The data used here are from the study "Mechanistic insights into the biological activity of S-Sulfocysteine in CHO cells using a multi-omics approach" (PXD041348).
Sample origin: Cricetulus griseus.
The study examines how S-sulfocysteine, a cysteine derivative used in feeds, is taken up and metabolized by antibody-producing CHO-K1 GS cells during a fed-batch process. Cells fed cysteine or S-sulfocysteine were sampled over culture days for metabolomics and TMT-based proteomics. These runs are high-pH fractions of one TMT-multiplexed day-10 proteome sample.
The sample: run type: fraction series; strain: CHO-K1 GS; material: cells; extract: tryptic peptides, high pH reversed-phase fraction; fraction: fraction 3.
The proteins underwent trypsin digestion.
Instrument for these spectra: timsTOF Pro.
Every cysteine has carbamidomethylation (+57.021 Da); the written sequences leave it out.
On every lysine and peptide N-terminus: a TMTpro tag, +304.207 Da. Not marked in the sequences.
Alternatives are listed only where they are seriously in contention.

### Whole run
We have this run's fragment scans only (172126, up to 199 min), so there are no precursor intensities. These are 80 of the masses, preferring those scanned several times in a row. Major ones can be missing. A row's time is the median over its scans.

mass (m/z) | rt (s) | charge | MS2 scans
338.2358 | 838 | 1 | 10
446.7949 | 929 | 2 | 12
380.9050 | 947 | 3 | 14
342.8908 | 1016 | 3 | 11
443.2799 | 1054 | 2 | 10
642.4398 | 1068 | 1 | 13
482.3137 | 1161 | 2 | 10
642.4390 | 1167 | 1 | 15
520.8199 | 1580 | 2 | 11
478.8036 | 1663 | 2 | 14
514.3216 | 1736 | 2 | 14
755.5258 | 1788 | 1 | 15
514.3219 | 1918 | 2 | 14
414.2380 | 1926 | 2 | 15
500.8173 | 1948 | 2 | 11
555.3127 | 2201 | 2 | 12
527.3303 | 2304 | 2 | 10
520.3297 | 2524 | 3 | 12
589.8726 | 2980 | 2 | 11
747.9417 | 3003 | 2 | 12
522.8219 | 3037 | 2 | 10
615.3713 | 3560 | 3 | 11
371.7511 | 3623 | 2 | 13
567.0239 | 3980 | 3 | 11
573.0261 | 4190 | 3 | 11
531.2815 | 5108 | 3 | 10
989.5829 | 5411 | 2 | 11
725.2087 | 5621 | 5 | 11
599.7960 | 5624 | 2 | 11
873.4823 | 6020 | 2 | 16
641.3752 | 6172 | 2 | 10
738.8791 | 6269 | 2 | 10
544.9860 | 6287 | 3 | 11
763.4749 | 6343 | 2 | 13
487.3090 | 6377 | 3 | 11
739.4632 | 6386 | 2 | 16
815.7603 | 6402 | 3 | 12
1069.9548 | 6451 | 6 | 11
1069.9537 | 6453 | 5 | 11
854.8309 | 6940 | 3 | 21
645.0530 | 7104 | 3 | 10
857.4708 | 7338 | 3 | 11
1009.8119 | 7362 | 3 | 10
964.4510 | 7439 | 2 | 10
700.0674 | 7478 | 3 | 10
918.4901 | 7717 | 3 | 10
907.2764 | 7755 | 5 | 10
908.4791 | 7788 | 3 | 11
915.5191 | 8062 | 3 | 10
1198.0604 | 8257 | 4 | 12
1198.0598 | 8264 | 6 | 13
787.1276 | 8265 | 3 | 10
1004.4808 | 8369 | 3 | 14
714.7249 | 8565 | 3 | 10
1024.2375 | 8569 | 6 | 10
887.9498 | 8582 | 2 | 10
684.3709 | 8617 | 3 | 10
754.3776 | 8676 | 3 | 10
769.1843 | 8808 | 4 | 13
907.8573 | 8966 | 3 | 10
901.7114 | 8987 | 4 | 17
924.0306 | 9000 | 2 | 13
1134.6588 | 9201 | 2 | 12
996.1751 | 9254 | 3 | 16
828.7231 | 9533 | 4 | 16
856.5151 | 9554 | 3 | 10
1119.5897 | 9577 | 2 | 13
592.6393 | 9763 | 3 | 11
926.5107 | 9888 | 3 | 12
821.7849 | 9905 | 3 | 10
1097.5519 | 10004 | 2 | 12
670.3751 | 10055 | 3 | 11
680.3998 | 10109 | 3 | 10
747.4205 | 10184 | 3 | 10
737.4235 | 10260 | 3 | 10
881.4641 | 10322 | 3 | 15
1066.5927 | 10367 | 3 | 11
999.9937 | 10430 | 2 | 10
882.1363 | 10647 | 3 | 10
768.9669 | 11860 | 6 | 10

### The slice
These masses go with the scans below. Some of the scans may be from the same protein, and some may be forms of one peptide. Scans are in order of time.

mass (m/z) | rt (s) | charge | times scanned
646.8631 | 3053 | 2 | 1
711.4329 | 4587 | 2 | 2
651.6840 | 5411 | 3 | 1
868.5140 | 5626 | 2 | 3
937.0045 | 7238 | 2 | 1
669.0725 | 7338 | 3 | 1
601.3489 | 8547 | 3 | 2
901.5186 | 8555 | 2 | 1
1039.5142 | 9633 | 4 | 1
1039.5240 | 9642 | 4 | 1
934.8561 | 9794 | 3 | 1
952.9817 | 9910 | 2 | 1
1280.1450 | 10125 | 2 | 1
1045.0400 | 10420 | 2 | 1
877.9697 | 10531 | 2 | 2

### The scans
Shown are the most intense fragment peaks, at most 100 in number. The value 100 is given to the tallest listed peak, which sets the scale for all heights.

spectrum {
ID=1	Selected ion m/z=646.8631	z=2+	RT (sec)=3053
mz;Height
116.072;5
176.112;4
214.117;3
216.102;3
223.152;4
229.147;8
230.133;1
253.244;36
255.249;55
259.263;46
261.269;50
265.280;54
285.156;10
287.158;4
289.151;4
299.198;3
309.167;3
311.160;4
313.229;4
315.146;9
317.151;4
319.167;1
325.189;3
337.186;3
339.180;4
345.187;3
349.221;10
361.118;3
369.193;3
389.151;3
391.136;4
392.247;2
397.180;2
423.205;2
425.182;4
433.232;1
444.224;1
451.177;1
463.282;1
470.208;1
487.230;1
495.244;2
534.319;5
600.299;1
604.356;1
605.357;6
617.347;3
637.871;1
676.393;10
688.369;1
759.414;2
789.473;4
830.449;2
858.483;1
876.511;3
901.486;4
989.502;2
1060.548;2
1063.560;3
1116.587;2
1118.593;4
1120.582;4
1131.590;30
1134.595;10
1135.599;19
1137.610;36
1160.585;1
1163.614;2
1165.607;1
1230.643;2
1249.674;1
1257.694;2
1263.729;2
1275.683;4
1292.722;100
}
Match: SAAAALSQNR (0.90)
Ion assignments: 309.167 y5++; 392.247 b1+; 463.282 b2+; 487.230 y4-NH3+; 534.319 b3+; 600.299 y5-NH3+; 605.357 b4+; 617.347 y5+; 637.871 precursor-H2O++; 676.393 b5+; 688.369 y6+; 759.414 y7+; 789.473 b6+; 830.449 y8+; 876.511 b7+; 901.486 y9+; 1118.593 b9+; 1292.722 precursor+

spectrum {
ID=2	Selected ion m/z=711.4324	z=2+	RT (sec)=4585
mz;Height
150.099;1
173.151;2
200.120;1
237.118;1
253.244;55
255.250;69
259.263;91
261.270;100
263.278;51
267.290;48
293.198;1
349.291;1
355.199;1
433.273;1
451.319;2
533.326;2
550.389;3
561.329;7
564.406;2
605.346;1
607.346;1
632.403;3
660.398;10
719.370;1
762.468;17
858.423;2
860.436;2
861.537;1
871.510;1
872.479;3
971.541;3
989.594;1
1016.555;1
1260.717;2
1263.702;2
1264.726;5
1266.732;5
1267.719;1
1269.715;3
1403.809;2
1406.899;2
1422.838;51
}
Match: GAQVPDVK (0.65)
Ion assignments: 433.273 b2+; 451.319 y1+; 550.389 y2+; 561.329 b3+; 632.403 a4+; 660.398 b4+; 762.468 y4+; 861.537 y5+; 872.479 b6+; 971.541 b7+; 989.594 y6+

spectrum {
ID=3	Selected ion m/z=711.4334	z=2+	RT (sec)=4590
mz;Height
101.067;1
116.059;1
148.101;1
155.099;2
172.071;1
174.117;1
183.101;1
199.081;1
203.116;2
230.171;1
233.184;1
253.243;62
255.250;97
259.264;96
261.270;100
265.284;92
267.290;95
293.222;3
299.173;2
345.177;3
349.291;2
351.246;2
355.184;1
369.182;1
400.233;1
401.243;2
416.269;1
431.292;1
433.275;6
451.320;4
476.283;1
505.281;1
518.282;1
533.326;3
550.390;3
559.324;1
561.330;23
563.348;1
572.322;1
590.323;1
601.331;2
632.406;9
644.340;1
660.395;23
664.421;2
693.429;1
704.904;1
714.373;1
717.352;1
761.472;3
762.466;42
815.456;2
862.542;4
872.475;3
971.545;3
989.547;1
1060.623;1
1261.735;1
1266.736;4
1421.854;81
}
Match: GAQVPDVK (0.65)
Ion assignments: 433.275 b2+; 451.320 y1+; 550.390 y2+; 561.330 b3+; 632.406 a4+; 660.395 b4+; 762.466 y4+; 872.475 b6+; 971.545 b7+; 1060.623 y7+; 1421.854 precursor+

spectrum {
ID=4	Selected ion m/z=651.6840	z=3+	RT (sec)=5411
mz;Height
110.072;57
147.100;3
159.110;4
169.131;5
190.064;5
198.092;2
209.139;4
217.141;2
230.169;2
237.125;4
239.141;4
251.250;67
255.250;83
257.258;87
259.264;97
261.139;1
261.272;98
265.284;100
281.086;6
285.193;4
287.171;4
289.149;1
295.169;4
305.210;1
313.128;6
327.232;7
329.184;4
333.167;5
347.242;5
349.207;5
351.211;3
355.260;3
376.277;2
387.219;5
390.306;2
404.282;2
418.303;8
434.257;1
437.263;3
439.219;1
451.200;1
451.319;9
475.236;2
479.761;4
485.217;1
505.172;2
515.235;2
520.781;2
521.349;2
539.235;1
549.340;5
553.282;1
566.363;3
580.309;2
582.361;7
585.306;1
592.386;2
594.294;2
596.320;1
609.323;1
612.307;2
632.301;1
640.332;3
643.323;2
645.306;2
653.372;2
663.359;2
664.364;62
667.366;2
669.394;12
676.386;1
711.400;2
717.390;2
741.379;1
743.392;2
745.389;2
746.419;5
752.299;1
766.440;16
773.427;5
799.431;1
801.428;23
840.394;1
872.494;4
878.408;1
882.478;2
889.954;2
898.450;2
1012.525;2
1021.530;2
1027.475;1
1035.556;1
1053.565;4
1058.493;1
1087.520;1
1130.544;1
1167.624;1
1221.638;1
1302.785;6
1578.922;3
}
Match: LMDHVGTEPSMK (0.99)
Ion assignments: 110.072 immonium H; 390.306 a1+; 418.303 b1+; 451.319 y1+; 520.781 b7-H2O++; 521.349 a2+; 549.340 b2+; 582.361 y2+; 585.306 b8-H2O++; 664.364 b3+; 669.394 y3+; 766.440 y4+; 773.427 a4+; 801.428 b4+; 882.478 b5-H2O+; 1035.556 y7-H2O+; 1053.565 y7+

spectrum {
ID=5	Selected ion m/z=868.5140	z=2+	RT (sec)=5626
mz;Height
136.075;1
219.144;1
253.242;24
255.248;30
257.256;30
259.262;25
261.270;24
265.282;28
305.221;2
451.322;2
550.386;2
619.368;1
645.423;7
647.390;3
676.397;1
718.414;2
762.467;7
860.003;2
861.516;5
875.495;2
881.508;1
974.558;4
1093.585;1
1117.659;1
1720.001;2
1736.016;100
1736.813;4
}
Match: NSLGAQVPDVK (0.90)
Ion assignments: 451.322 y1+; 550.386 y2+; 619.368 b3+; 676.397 b4+; 762.467 y4+; 860.003 precursor-NH3++; 875.495 b6+; 974.558 b7+; 1117.659 y8+; 1736.016 precursor+

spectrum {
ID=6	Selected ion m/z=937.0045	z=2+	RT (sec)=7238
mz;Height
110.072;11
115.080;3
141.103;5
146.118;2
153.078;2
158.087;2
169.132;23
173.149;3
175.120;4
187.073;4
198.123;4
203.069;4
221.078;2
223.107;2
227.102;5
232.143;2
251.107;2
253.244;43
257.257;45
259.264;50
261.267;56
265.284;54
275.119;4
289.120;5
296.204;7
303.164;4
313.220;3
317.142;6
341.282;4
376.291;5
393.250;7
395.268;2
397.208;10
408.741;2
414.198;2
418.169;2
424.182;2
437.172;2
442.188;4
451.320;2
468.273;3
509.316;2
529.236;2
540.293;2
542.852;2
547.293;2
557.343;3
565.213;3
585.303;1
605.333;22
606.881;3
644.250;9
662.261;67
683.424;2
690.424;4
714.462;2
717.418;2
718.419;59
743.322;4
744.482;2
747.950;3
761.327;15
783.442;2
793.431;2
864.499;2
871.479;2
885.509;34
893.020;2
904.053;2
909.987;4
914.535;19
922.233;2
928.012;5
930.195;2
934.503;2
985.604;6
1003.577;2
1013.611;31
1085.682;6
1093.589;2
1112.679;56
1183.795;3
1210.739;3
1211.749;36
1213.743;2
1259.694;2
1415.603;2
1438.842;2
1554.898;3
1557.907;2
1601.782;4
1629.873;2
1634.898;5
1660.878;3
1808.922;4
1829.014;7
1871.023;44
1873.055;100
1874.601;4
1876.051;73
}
Match: YHIPVVVVPEGSASD (0.99)
Ion assignments: 110.072 immonium H; 203.069 y2-H2O+; 221.078 y2+; 395.268 internal PVVV; 468.273 b1+; 565.213 y6+; 605.333 b2+; 644.250 y7-H2O+; 662.261 y7+; 690.424 a3+; 718.419 b3+; 743.322 y8-H2O+; 747.950 b11++; 761.327 y8+; 914.535 b5+; 928.012 precursor-H2O++; 1013.611 b6+; 1112.679 b7+; 1211.749 b8+; 1634.898 b13-H2O+

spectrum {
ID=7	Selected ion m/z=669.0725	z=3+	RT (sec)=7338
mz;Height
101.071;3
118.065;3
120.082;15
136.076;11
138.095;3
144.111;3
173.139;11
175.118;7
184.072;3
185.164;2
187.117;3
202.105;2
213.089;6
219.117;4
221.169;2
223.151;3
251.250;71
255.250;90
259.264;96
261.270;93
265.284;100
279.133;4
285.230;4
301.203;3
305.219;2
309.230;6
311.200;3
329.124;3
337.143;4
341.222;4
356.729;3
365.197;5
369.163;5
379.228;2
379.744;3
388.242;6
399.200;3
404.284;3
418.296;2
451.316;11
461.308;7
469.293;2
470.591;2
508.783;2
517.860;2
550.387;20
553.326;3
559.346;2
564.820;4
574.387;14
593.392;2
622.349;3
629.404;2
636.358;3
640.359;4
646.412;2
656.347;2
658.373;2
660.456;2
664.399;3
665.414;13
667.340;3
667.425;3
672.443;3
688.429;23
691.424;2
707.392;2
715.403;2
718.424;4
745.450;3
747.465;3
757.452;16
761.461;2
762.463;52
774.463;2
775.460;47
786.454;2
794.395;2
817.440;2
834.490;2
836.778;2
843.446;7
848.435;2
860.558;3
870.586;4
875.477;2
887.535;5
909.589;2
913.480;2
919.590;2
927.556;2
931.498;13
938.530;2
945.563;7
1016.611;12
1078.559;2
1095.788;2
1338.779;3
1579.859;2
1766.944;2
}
Against scan 5, the neutral mass is about 269.18 Da heavier. The peaks in common include scan 5's y1+, y2+ and y4+. Shifted by that mass: that scan's b4+ to 945.563 (b7+ here).
Match: VGLNSLGAQVPDVK (0.99)
Ion assignments: 101.071 immonium Q; 404.284 b1+; 451.316 y1+; 461.308 b2+; 550.387 y2+; 574.387 b3+; 665.414 y3+; 688.429 b4+; 707.392 y11-H2O++; 745.450 y4-NH3+; 747.465 a5+; 757.452 b5-H2O+; 762.463 y4+; 775.460 b5+; 927.556 b7-H2O+; 945.563 b7+; 1016.611 b8+

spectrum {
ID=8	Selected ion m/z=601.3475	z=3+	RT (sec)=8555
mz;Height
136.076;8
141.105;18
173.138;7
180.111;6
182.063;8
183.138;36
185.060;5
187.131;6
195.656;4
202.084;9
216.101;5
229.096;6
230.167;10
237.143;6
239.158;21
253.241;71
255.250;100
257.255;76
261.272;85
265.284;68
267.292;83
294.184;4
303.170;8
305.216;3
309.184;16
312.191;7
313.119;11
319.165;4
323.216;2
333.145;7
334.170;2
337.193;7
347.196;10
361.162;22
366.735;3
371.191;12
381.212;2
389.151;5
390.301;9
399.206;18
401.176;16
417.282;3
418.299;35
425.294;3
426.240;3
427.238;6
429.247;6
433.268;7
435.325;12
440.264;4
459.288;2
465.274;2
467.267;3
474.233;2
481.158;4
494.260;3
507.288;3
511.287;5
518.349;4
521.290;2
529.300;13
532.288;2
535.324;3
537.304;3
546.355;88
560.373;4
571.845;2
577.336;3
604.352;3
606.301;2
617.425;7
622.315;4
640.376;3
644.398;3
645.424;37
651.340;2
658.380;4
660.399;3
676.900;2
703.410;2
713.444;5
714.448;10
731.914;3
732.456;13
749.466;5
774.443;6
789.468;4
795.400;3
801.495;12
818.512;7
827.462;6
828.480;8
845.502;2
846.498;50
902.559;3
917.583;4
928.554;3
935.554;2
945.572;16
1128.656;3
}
Match: LQVSNVLSQPLTQA (0.99)
Ion assignments: 305.216 whole tag; 312.191 internal PLT; 319.165 y3+; 390.301 a1+; 418.299 b1+; 511.287 y5-H2O+; 529.300 y5+; 546.355 b2+; 617.425 a3+; 645.424 b3+; 714.448 b4-H2O+; 732.456 b4+; 828.480 b5-H2O+; 846.498 b5+; 928.554 b6-NH3+; 945.572 b6+; 1128.656 b8-NH3+

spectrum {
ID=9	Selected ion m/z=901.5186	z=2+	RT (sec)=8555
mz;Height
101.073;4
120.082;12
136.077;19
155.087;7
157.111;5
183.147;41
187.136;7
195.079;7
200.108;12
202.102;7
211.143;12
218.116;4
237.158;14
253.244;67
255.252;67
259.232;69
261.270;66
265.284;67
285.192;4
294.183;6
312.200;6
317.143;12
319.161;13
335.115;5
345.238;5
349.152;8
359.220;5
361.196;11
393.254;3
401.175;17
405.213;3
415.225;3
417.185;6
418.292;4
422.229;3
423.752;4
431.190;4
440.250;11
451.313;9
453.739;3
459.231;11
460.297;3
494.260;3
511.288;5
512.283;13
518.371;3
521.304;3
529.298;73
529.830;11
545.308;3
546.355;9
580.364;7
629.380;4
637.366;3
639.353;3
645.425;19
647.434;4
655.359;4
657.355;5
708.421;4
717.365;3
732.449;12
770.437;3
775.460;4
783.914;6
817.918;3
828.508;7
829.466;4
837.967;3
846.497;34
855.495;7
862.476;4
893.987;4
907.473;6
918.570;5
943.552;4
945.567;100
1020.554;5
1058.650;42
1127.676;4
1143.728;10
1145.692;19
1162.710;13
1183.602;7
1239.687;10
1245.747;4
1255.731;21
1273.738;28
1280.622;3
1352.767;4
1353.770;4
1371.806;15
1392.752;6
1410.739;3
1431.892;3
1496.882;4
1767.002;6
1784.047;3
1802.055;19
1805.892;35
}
The same neutral mass as scan 8, at another charge and at about the same time. The peaks in common include scan 8's b1+, b2+, b3+, b4+, b5+, b6+, y3+ and y5+.
Match: LQVSNVLSQPLTQA (0.99)
Ion assignments: 218.116 y2+; 319.161 y3+; 418.292 b1+; 440.250 internal QPLT; 511.288 y5-H2O+; 529.298 y5+; 546.355 b2+; 645.425 b3+; 657.355 y6+; 732.449 b4+; 829.466 b5-NH3+; 846.497 b5+; 945.567 b6+; 1058.650 b7+; 1127.676 b8-H2O+; 1145.692 b8+; 1245.747 a9+; 1255.731 b9-H2O+; 1273.738 b9+; 1352.767 b10-H2O+; 1353.770 b10-NH3+

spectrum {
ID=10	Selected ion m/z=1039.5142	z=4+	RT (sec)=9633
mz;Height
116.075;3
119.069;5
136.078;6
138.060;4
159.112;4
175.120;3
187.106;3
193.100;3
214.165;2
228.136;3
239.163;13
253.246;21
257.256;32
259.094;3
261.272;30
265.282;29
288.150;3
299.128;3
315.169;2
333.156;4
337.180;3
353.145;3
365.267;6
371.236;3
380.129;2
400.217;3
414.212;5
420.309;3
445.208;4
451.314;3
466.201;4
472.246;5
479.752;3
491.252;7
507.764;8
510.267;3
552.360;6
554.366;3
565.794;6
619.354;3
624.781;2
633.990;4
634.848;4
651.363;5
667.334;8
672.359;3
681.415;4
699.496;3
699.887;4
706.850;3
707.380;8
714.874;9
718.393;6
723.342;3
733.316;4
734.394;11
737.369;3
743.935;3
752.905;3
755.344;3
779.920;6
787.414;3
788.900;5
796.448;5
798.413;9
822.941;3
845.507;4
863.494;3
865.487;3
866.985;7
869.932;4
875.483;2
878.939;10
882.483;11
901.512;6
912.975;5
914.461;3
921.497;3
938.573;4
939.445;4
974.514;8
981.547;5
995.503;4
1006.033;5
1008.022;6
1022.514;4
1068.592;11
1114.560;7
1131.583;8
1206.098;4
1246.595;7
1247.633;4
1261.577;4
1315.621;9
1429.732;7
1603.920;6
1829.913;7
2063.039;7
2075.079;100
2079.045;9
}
Match: SNLDPSNVDSLFYAAQSSQVLSGCEISVSNETK (0.90)
Ion assignments: 136.078 immonium Y; 451.314 y1+; 552.360 y2+; 681.415 y3+; 734.394 b4+; 882.483 y5+; 981.547 y6+; 1068.592 y7+; 1114.560 b8-NH3+; 1131.583 b8+; 1246.595 b9+; 1315.621 b10-H2O+; 1429.732 b11-NH3+

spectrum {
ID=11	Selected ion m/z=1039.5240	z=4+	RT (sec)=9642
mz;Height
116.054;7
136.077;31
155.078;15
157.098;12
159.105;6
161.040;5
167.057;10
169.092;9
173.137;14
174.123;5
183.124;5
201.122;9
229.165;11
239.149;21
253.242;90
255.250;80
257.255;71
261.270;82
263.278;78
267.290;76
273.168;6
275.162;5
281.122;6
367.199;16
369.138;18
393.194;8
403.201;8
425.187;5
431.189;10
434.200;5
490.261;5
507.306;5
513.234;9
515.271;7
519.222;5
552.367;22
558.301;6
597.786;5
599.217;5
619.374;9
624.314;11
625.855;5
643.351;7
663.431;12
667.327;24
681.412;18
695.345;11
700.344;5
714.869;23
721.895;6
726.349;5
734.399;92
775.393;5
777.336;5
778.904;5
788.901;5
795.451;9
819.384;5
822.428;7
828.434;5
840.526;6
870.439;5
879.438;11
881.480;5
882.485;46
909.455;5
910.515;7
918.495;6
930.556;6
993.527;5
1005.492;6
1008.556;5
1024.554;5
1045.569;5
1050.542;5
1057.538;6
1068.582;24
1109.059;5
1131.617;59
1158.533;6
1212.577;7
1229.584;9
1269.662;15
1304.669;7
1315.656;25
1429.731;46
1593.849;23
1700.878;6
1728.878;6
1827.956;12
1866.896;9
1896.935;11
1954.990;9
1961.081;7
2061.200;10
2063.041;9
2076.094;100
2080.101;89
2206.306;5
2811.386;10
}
The same precursor as scan 10 and at about the same time. The peaks in common include that scan's b4+, y2+, y3+, y5+ and y7+.
Match: SNLDPSNVDSLFYAAQSSQVLSGCEISVSNETK (0.90)
Ion assignments: 136.077 immonium Y; 431.189 internal QSSQ; 434.200 internal YAAQ; 513.234 internal PSNVD; 552.367 y2+; 619.374 b3+; 681.412 y3+; 734.399 b4+; 795.451 y4+; 882.485 y5+; 918.495 b6+; 1068.582 y7+; 1229.584 b9-NH3+; 1315.656 b10-H2O+; 1429.731 b11-NH3+; 1954.990 y15+

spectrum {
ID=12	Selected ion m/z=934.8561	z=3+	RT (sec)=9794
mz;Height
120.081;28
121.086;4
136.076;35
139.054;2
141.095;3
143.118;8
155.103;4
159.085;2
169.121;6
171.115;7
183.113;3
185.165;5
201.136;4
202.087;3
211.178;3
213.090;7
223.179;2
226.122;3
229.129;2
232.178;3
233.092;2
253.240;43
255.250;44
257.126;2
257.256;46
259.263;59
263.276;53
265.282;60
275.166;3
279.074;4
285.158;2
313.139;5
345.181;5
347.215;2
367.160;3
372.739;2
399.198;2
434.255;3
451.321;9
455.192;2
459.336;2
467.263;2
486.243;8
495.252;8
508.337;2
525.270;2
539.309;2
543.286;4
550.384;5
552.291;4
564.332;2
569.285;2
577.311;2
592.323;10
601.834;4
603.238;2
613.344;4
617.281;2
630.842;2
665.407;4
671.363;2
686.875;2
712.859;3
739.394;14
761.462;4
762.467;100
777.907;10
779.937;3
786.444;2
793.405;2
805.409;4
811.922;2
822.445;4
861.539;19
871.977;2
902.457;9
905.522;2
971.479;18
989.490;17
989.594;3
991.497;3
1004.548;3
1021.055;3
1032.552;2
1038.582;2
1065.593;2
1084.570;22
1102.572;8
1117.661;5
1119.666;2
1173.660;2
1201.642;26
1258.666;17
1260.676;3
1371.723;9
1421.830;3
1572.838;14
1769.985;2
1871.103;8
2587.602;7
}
Compared with scan 7, this peptide measures about 797.35 Da heavier. Shared peaks include that scan's y1+, y2+, y3+ and y4+. Moved by the same mass: scan 7's b1+ to 1201.642 (b8+ here), b2+ to 1258.666 (b9+ here), b3+ to 1371.723 (b10+ here), b5+ to 1572.838 (b12+ here).
Match: ESAFYSIVGLNSLGAQVPDVK (0.99)
Ion assignments: 120.081 immonium F; 121.086 immonium F isotope; 136.076 immonium Y; 257.126 internal GAQ; 285.158 internal GLN; 372.739 y4-H2O++; 434.255 b1+; 451.321 y1+; 550.384 y2+; 564.332 a3+; 592.323 b3+; 665.407 y3+; 739.394 b4+; 762.467 y4+; 861.539 y5+; 902.457 b5+; 971.479 b6-H2O+; 989.490 b6+; 989.594 y6+; 1084.570 b7-H2O+; 1102.572 b7+; 1117.661 y8+; 1201.642 b8+; 1258.666 b9+; 1371.723 b10+; 1572.838 b12+

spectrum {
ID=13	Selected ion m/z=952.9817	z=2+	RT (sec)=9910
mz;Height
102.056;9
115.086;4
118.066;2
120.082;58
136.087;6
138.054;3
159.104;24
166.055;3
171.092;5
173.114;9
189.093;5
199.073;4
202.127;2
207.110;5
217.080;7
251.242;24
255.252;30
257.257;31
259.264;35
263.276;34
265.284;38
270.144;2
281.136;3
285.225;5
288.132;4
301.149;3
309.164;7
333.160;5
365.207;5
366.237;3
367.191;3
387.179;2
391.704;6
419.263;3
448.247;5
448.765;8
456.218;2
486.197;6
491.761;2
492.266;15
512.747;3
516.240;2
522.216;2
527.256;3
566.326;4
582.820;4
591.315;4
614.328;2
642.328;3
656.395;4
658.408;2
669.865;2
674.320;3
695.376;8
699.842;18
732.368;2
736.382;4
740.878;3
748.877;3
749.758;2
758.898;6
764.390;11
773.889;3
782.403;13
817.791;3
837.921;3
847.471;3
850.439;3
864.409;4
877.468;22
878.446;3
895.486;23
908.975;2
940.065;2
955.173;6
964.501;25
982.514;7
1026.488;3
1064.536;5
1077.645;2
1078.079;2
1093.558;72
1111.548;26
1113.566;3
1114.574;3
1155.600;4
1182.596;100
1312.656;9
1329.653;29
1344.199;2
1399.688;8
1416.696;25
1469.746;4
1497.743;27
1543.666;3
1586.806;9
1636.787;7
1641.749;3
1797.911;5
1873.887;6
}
Match: NFESLSEAFSVASAAA (0.99)
Ion assignments: 102.056 immonium E; 120.082 immonium F; 199.073 internal ES-H2O; 217.080 internal ES; 301.149 y4-H2O+; 419.263 b1+; 566.326 b2+; 695.376 b3+; 764.390 b4-H2O+; 782.403 b4+; 877.468 b5-H2O+; 878.446 b5-NH3+; 895.486 b5+; 964.501 b6-H2O+; 982.514 b6+; 1093.558 b7-H2O+; 1111.548 b7+; 1182.596 b8+; 1312.656 b9-NH3+; 1329.653 b9+; 1399.688 b10-NH3+; 1416.696 b10+; 1497.743 b11-H2O+; 1586.806 b12+; 1797.911 b15-H2O+

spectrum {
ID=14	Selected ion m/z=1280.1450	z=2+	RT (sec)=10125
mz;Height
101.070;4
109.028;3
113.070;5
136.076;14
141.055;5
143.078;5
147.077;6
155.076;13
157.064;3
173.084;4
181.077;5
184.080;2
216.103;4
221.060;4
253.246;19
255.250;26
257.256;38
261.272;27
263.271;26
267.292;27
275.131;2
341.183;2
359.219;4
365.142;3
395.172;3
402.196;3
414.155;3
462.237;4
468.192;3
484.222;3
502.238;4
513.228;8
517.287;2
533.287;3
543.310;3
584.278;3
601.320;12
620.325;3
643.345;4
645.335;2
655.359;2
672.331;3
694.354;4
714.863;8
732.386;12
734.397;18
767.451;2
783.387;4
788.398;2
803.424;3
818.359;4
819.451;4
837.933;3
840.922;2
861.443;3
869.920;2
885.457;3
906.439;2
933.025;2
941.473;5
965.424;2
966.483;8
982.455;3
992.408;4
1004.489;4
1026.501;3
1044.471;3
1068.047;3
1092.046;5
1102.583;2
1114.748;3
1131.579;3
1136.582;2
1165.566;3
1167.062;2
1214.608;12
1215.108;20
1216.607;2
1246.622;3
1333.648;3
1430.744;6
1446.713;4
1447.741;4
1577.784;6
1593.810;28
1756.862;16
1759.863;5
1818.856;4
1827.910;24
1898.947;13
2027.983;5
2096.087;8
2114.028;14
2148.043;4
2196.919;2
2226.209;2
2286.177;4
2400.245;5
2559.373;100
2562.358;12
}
Against scan 10, the neutral mass is about 1595.75 Da lighter. The peaks in common include scan 10's b4+, b8+ and b9+.
Match: SNLDPSNVDSLFYAAQSSQVL (0.99)
Ion assignments: 101.070 immonium Q; 136.076 immonium Y; 402.196 internal SSQV; 513.228 internal PSNVD; 533.287 y5+; 643.345 y6-H2O+; 732.386 y7+; 734.397 b4+; 803.424 y8+; 966.483 y9+; 1131.579 b8+; 1246.622 b9+; 1333.648 b10+; 1446.713 b11+; 1593.810 b12+; 1756.862 b13+; 1827.910 b14+; 1898.947 b15+; 2114.028 b17+

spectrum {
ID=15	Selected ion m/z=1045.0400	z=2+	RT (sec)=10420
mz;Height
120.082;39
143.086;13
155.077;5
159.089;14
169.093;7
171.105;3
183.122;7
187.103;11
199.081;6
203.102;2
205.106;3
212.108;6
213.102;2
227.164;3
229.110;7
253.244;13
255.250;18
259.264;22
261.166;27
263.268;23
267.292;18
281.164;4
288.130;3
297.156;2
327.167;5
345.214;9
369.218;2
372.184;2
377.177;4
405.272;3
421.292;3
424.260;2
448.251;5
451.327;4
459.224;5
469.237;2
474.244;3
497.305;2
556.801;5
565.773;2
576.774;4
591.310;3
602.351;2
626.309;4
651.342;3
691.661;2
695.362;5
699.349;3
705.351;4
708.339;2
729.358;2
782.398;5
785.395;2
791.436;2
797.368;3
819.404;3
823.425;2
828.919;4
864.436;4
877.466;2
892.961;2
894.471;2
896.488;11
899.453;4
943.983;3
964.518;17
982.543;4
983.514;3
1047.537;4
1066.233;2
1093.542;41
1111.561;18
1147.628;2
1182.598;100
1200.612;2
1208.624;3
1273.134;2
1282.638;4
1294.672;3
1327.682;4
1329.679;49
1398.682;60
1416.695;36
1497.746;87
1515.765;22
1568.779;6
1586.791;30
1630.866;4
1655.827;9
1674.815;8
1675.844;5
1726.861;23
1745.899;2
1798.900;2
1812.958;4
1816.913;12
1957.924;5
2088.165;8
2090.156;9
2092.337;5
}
Relative to scan 13, this peptide measures about 184.12 Da heavier. Shared peaks include scan 13's b3+, b4+, b7+, b8+, b9+, b10+ and b12+.
Match: NFESLSEAFSVASAAAAL (0.99)
Ion assignments: 120.082 immonium F; 345.214 y4+; 695.362 b3+; 782.398 b4+; 877.466 b5-H2O+; 964.518 b6-H2O+; 1093.542 b7-H2O+; 1111.561 b7+; 1182.598 b8+; 1329.679 b9+; 1398.682 b10-H2O+; 1416.695 b10+; 1497.746 b11-H2O+; 1515.765 b11+; 1568.779 b12-H2O+; 1586.791 b12+; 1655.827 b13-H2O+; 1726.861 b14-H2O+; 1798.900 b15-NH3+

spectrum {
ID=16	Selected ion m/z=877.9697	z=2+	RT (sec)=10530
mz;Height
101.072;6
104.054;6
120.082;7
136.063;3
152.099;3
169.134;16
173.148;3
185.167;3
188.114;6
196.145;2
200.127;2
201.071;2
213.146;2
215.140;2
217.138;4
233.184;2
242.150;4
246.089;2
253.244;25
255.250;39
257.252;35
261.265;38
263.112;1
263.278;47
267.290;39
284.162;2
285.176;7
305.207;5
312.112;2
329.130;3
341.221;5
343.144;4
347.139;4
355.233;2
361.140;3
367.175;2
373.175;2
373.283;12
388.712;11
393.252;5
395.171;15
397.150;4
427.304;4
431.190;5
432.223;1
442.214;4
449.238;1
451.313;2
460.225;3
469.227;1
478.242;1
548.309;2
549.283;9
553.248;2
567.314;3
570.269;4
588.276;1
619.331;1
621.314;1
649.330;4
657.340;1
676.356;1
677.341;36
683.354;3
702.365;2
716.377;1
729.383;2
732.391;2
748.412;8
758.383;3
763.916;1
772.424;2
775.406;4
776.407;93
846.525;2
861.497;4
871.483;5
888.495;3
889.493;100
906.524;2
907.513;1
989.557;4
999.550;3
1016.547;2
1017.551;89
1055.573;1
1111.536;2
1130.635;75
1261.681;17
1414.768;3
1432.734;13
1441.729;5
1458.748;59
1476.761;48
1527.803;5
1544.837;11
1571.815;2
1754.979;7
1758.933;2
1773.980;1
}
Match: EDQVIQLMNTIF (0.99)
Ion assignments: 101.072 immonium Q; 104.054 immonium M; 120.082 immonium F; 215.140 internal TI; 242.150 internal IQ; 246.089 internal MN; 329.130 internal MNT-H2O; 347.139 internal MNT; 355.233 internal IQL; 460.225 internal LMNT; 549.283 b2+; 677.341 b3+; 748.412 a4+; 776.407 b4+; 861.497 a5+; 871.483 b5-H2O+; 889.493 b5+; 989.557 a6+; 999.550 b6-H2O+; 1017.551 b6+; 1130.635 b7+; 1261.681 b8+; 1458.748 b10-H2O+; 1476.761 b10+

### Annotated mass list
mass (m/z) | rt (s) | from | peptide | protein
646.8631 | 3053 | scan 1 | SAAAALSQNR | Rpn2
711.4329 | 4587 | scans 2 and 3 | GAQVPDVK (uncertain) | Rpn2, if the peptide is right
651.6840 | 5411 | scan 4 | LMDHVGTEPSMK | Rpn2
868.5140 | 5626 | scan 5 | NSLGAQVPDVK | Rpn2
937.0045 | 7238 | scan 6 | YHIPVVVVPEGSASD | Rpn2
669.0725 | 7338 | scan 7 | VGLNSLGAQVPDVK | Rpn2
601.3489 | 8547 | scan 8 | LQVSNVLSQPLTQA | Rpn2
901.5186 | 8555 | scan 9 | LQVSNVLSQPLTQA | Rpn2
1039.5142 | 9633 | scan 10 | SNLDPSNVDSLFYAAQSSQVLSGCEISVSNETK | Rpn2
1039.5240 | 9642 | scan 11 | SNLDPSNVDSLFYAAQSSQVLSGCEISVSNETK | Rpn2
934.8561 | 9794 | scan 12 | ESAFYSIVGLNSLGAQVPDVK | Rpn2
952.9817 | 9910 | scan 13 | NFESLSEAFSVASAAA | Rpn2
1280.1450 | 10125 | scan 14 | SNLDPSNVDSLFYAAQSSQVL | Rpn2
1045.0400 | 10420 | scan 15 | NFESLSEAFSVASAAAAL | Rpn2
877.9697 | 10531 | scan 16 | EDQVIQLMNTIF | Rpn2

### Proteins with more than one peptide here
- Scans 1, 4, 5, 6, 7, 8, 9, 10, 11, 12, 13, 14, 15 and 16: 12 peptides of Dolichyl-diphosphooligosaccharide--protein glycosyltransferase subunit 2 (Rpn2, A0A9J7G620). These scans cover residues 49-69, 77-109, 218-241, 245-281 and 290-303 of its 660 residues. Scans 2 and 3 may belong here too.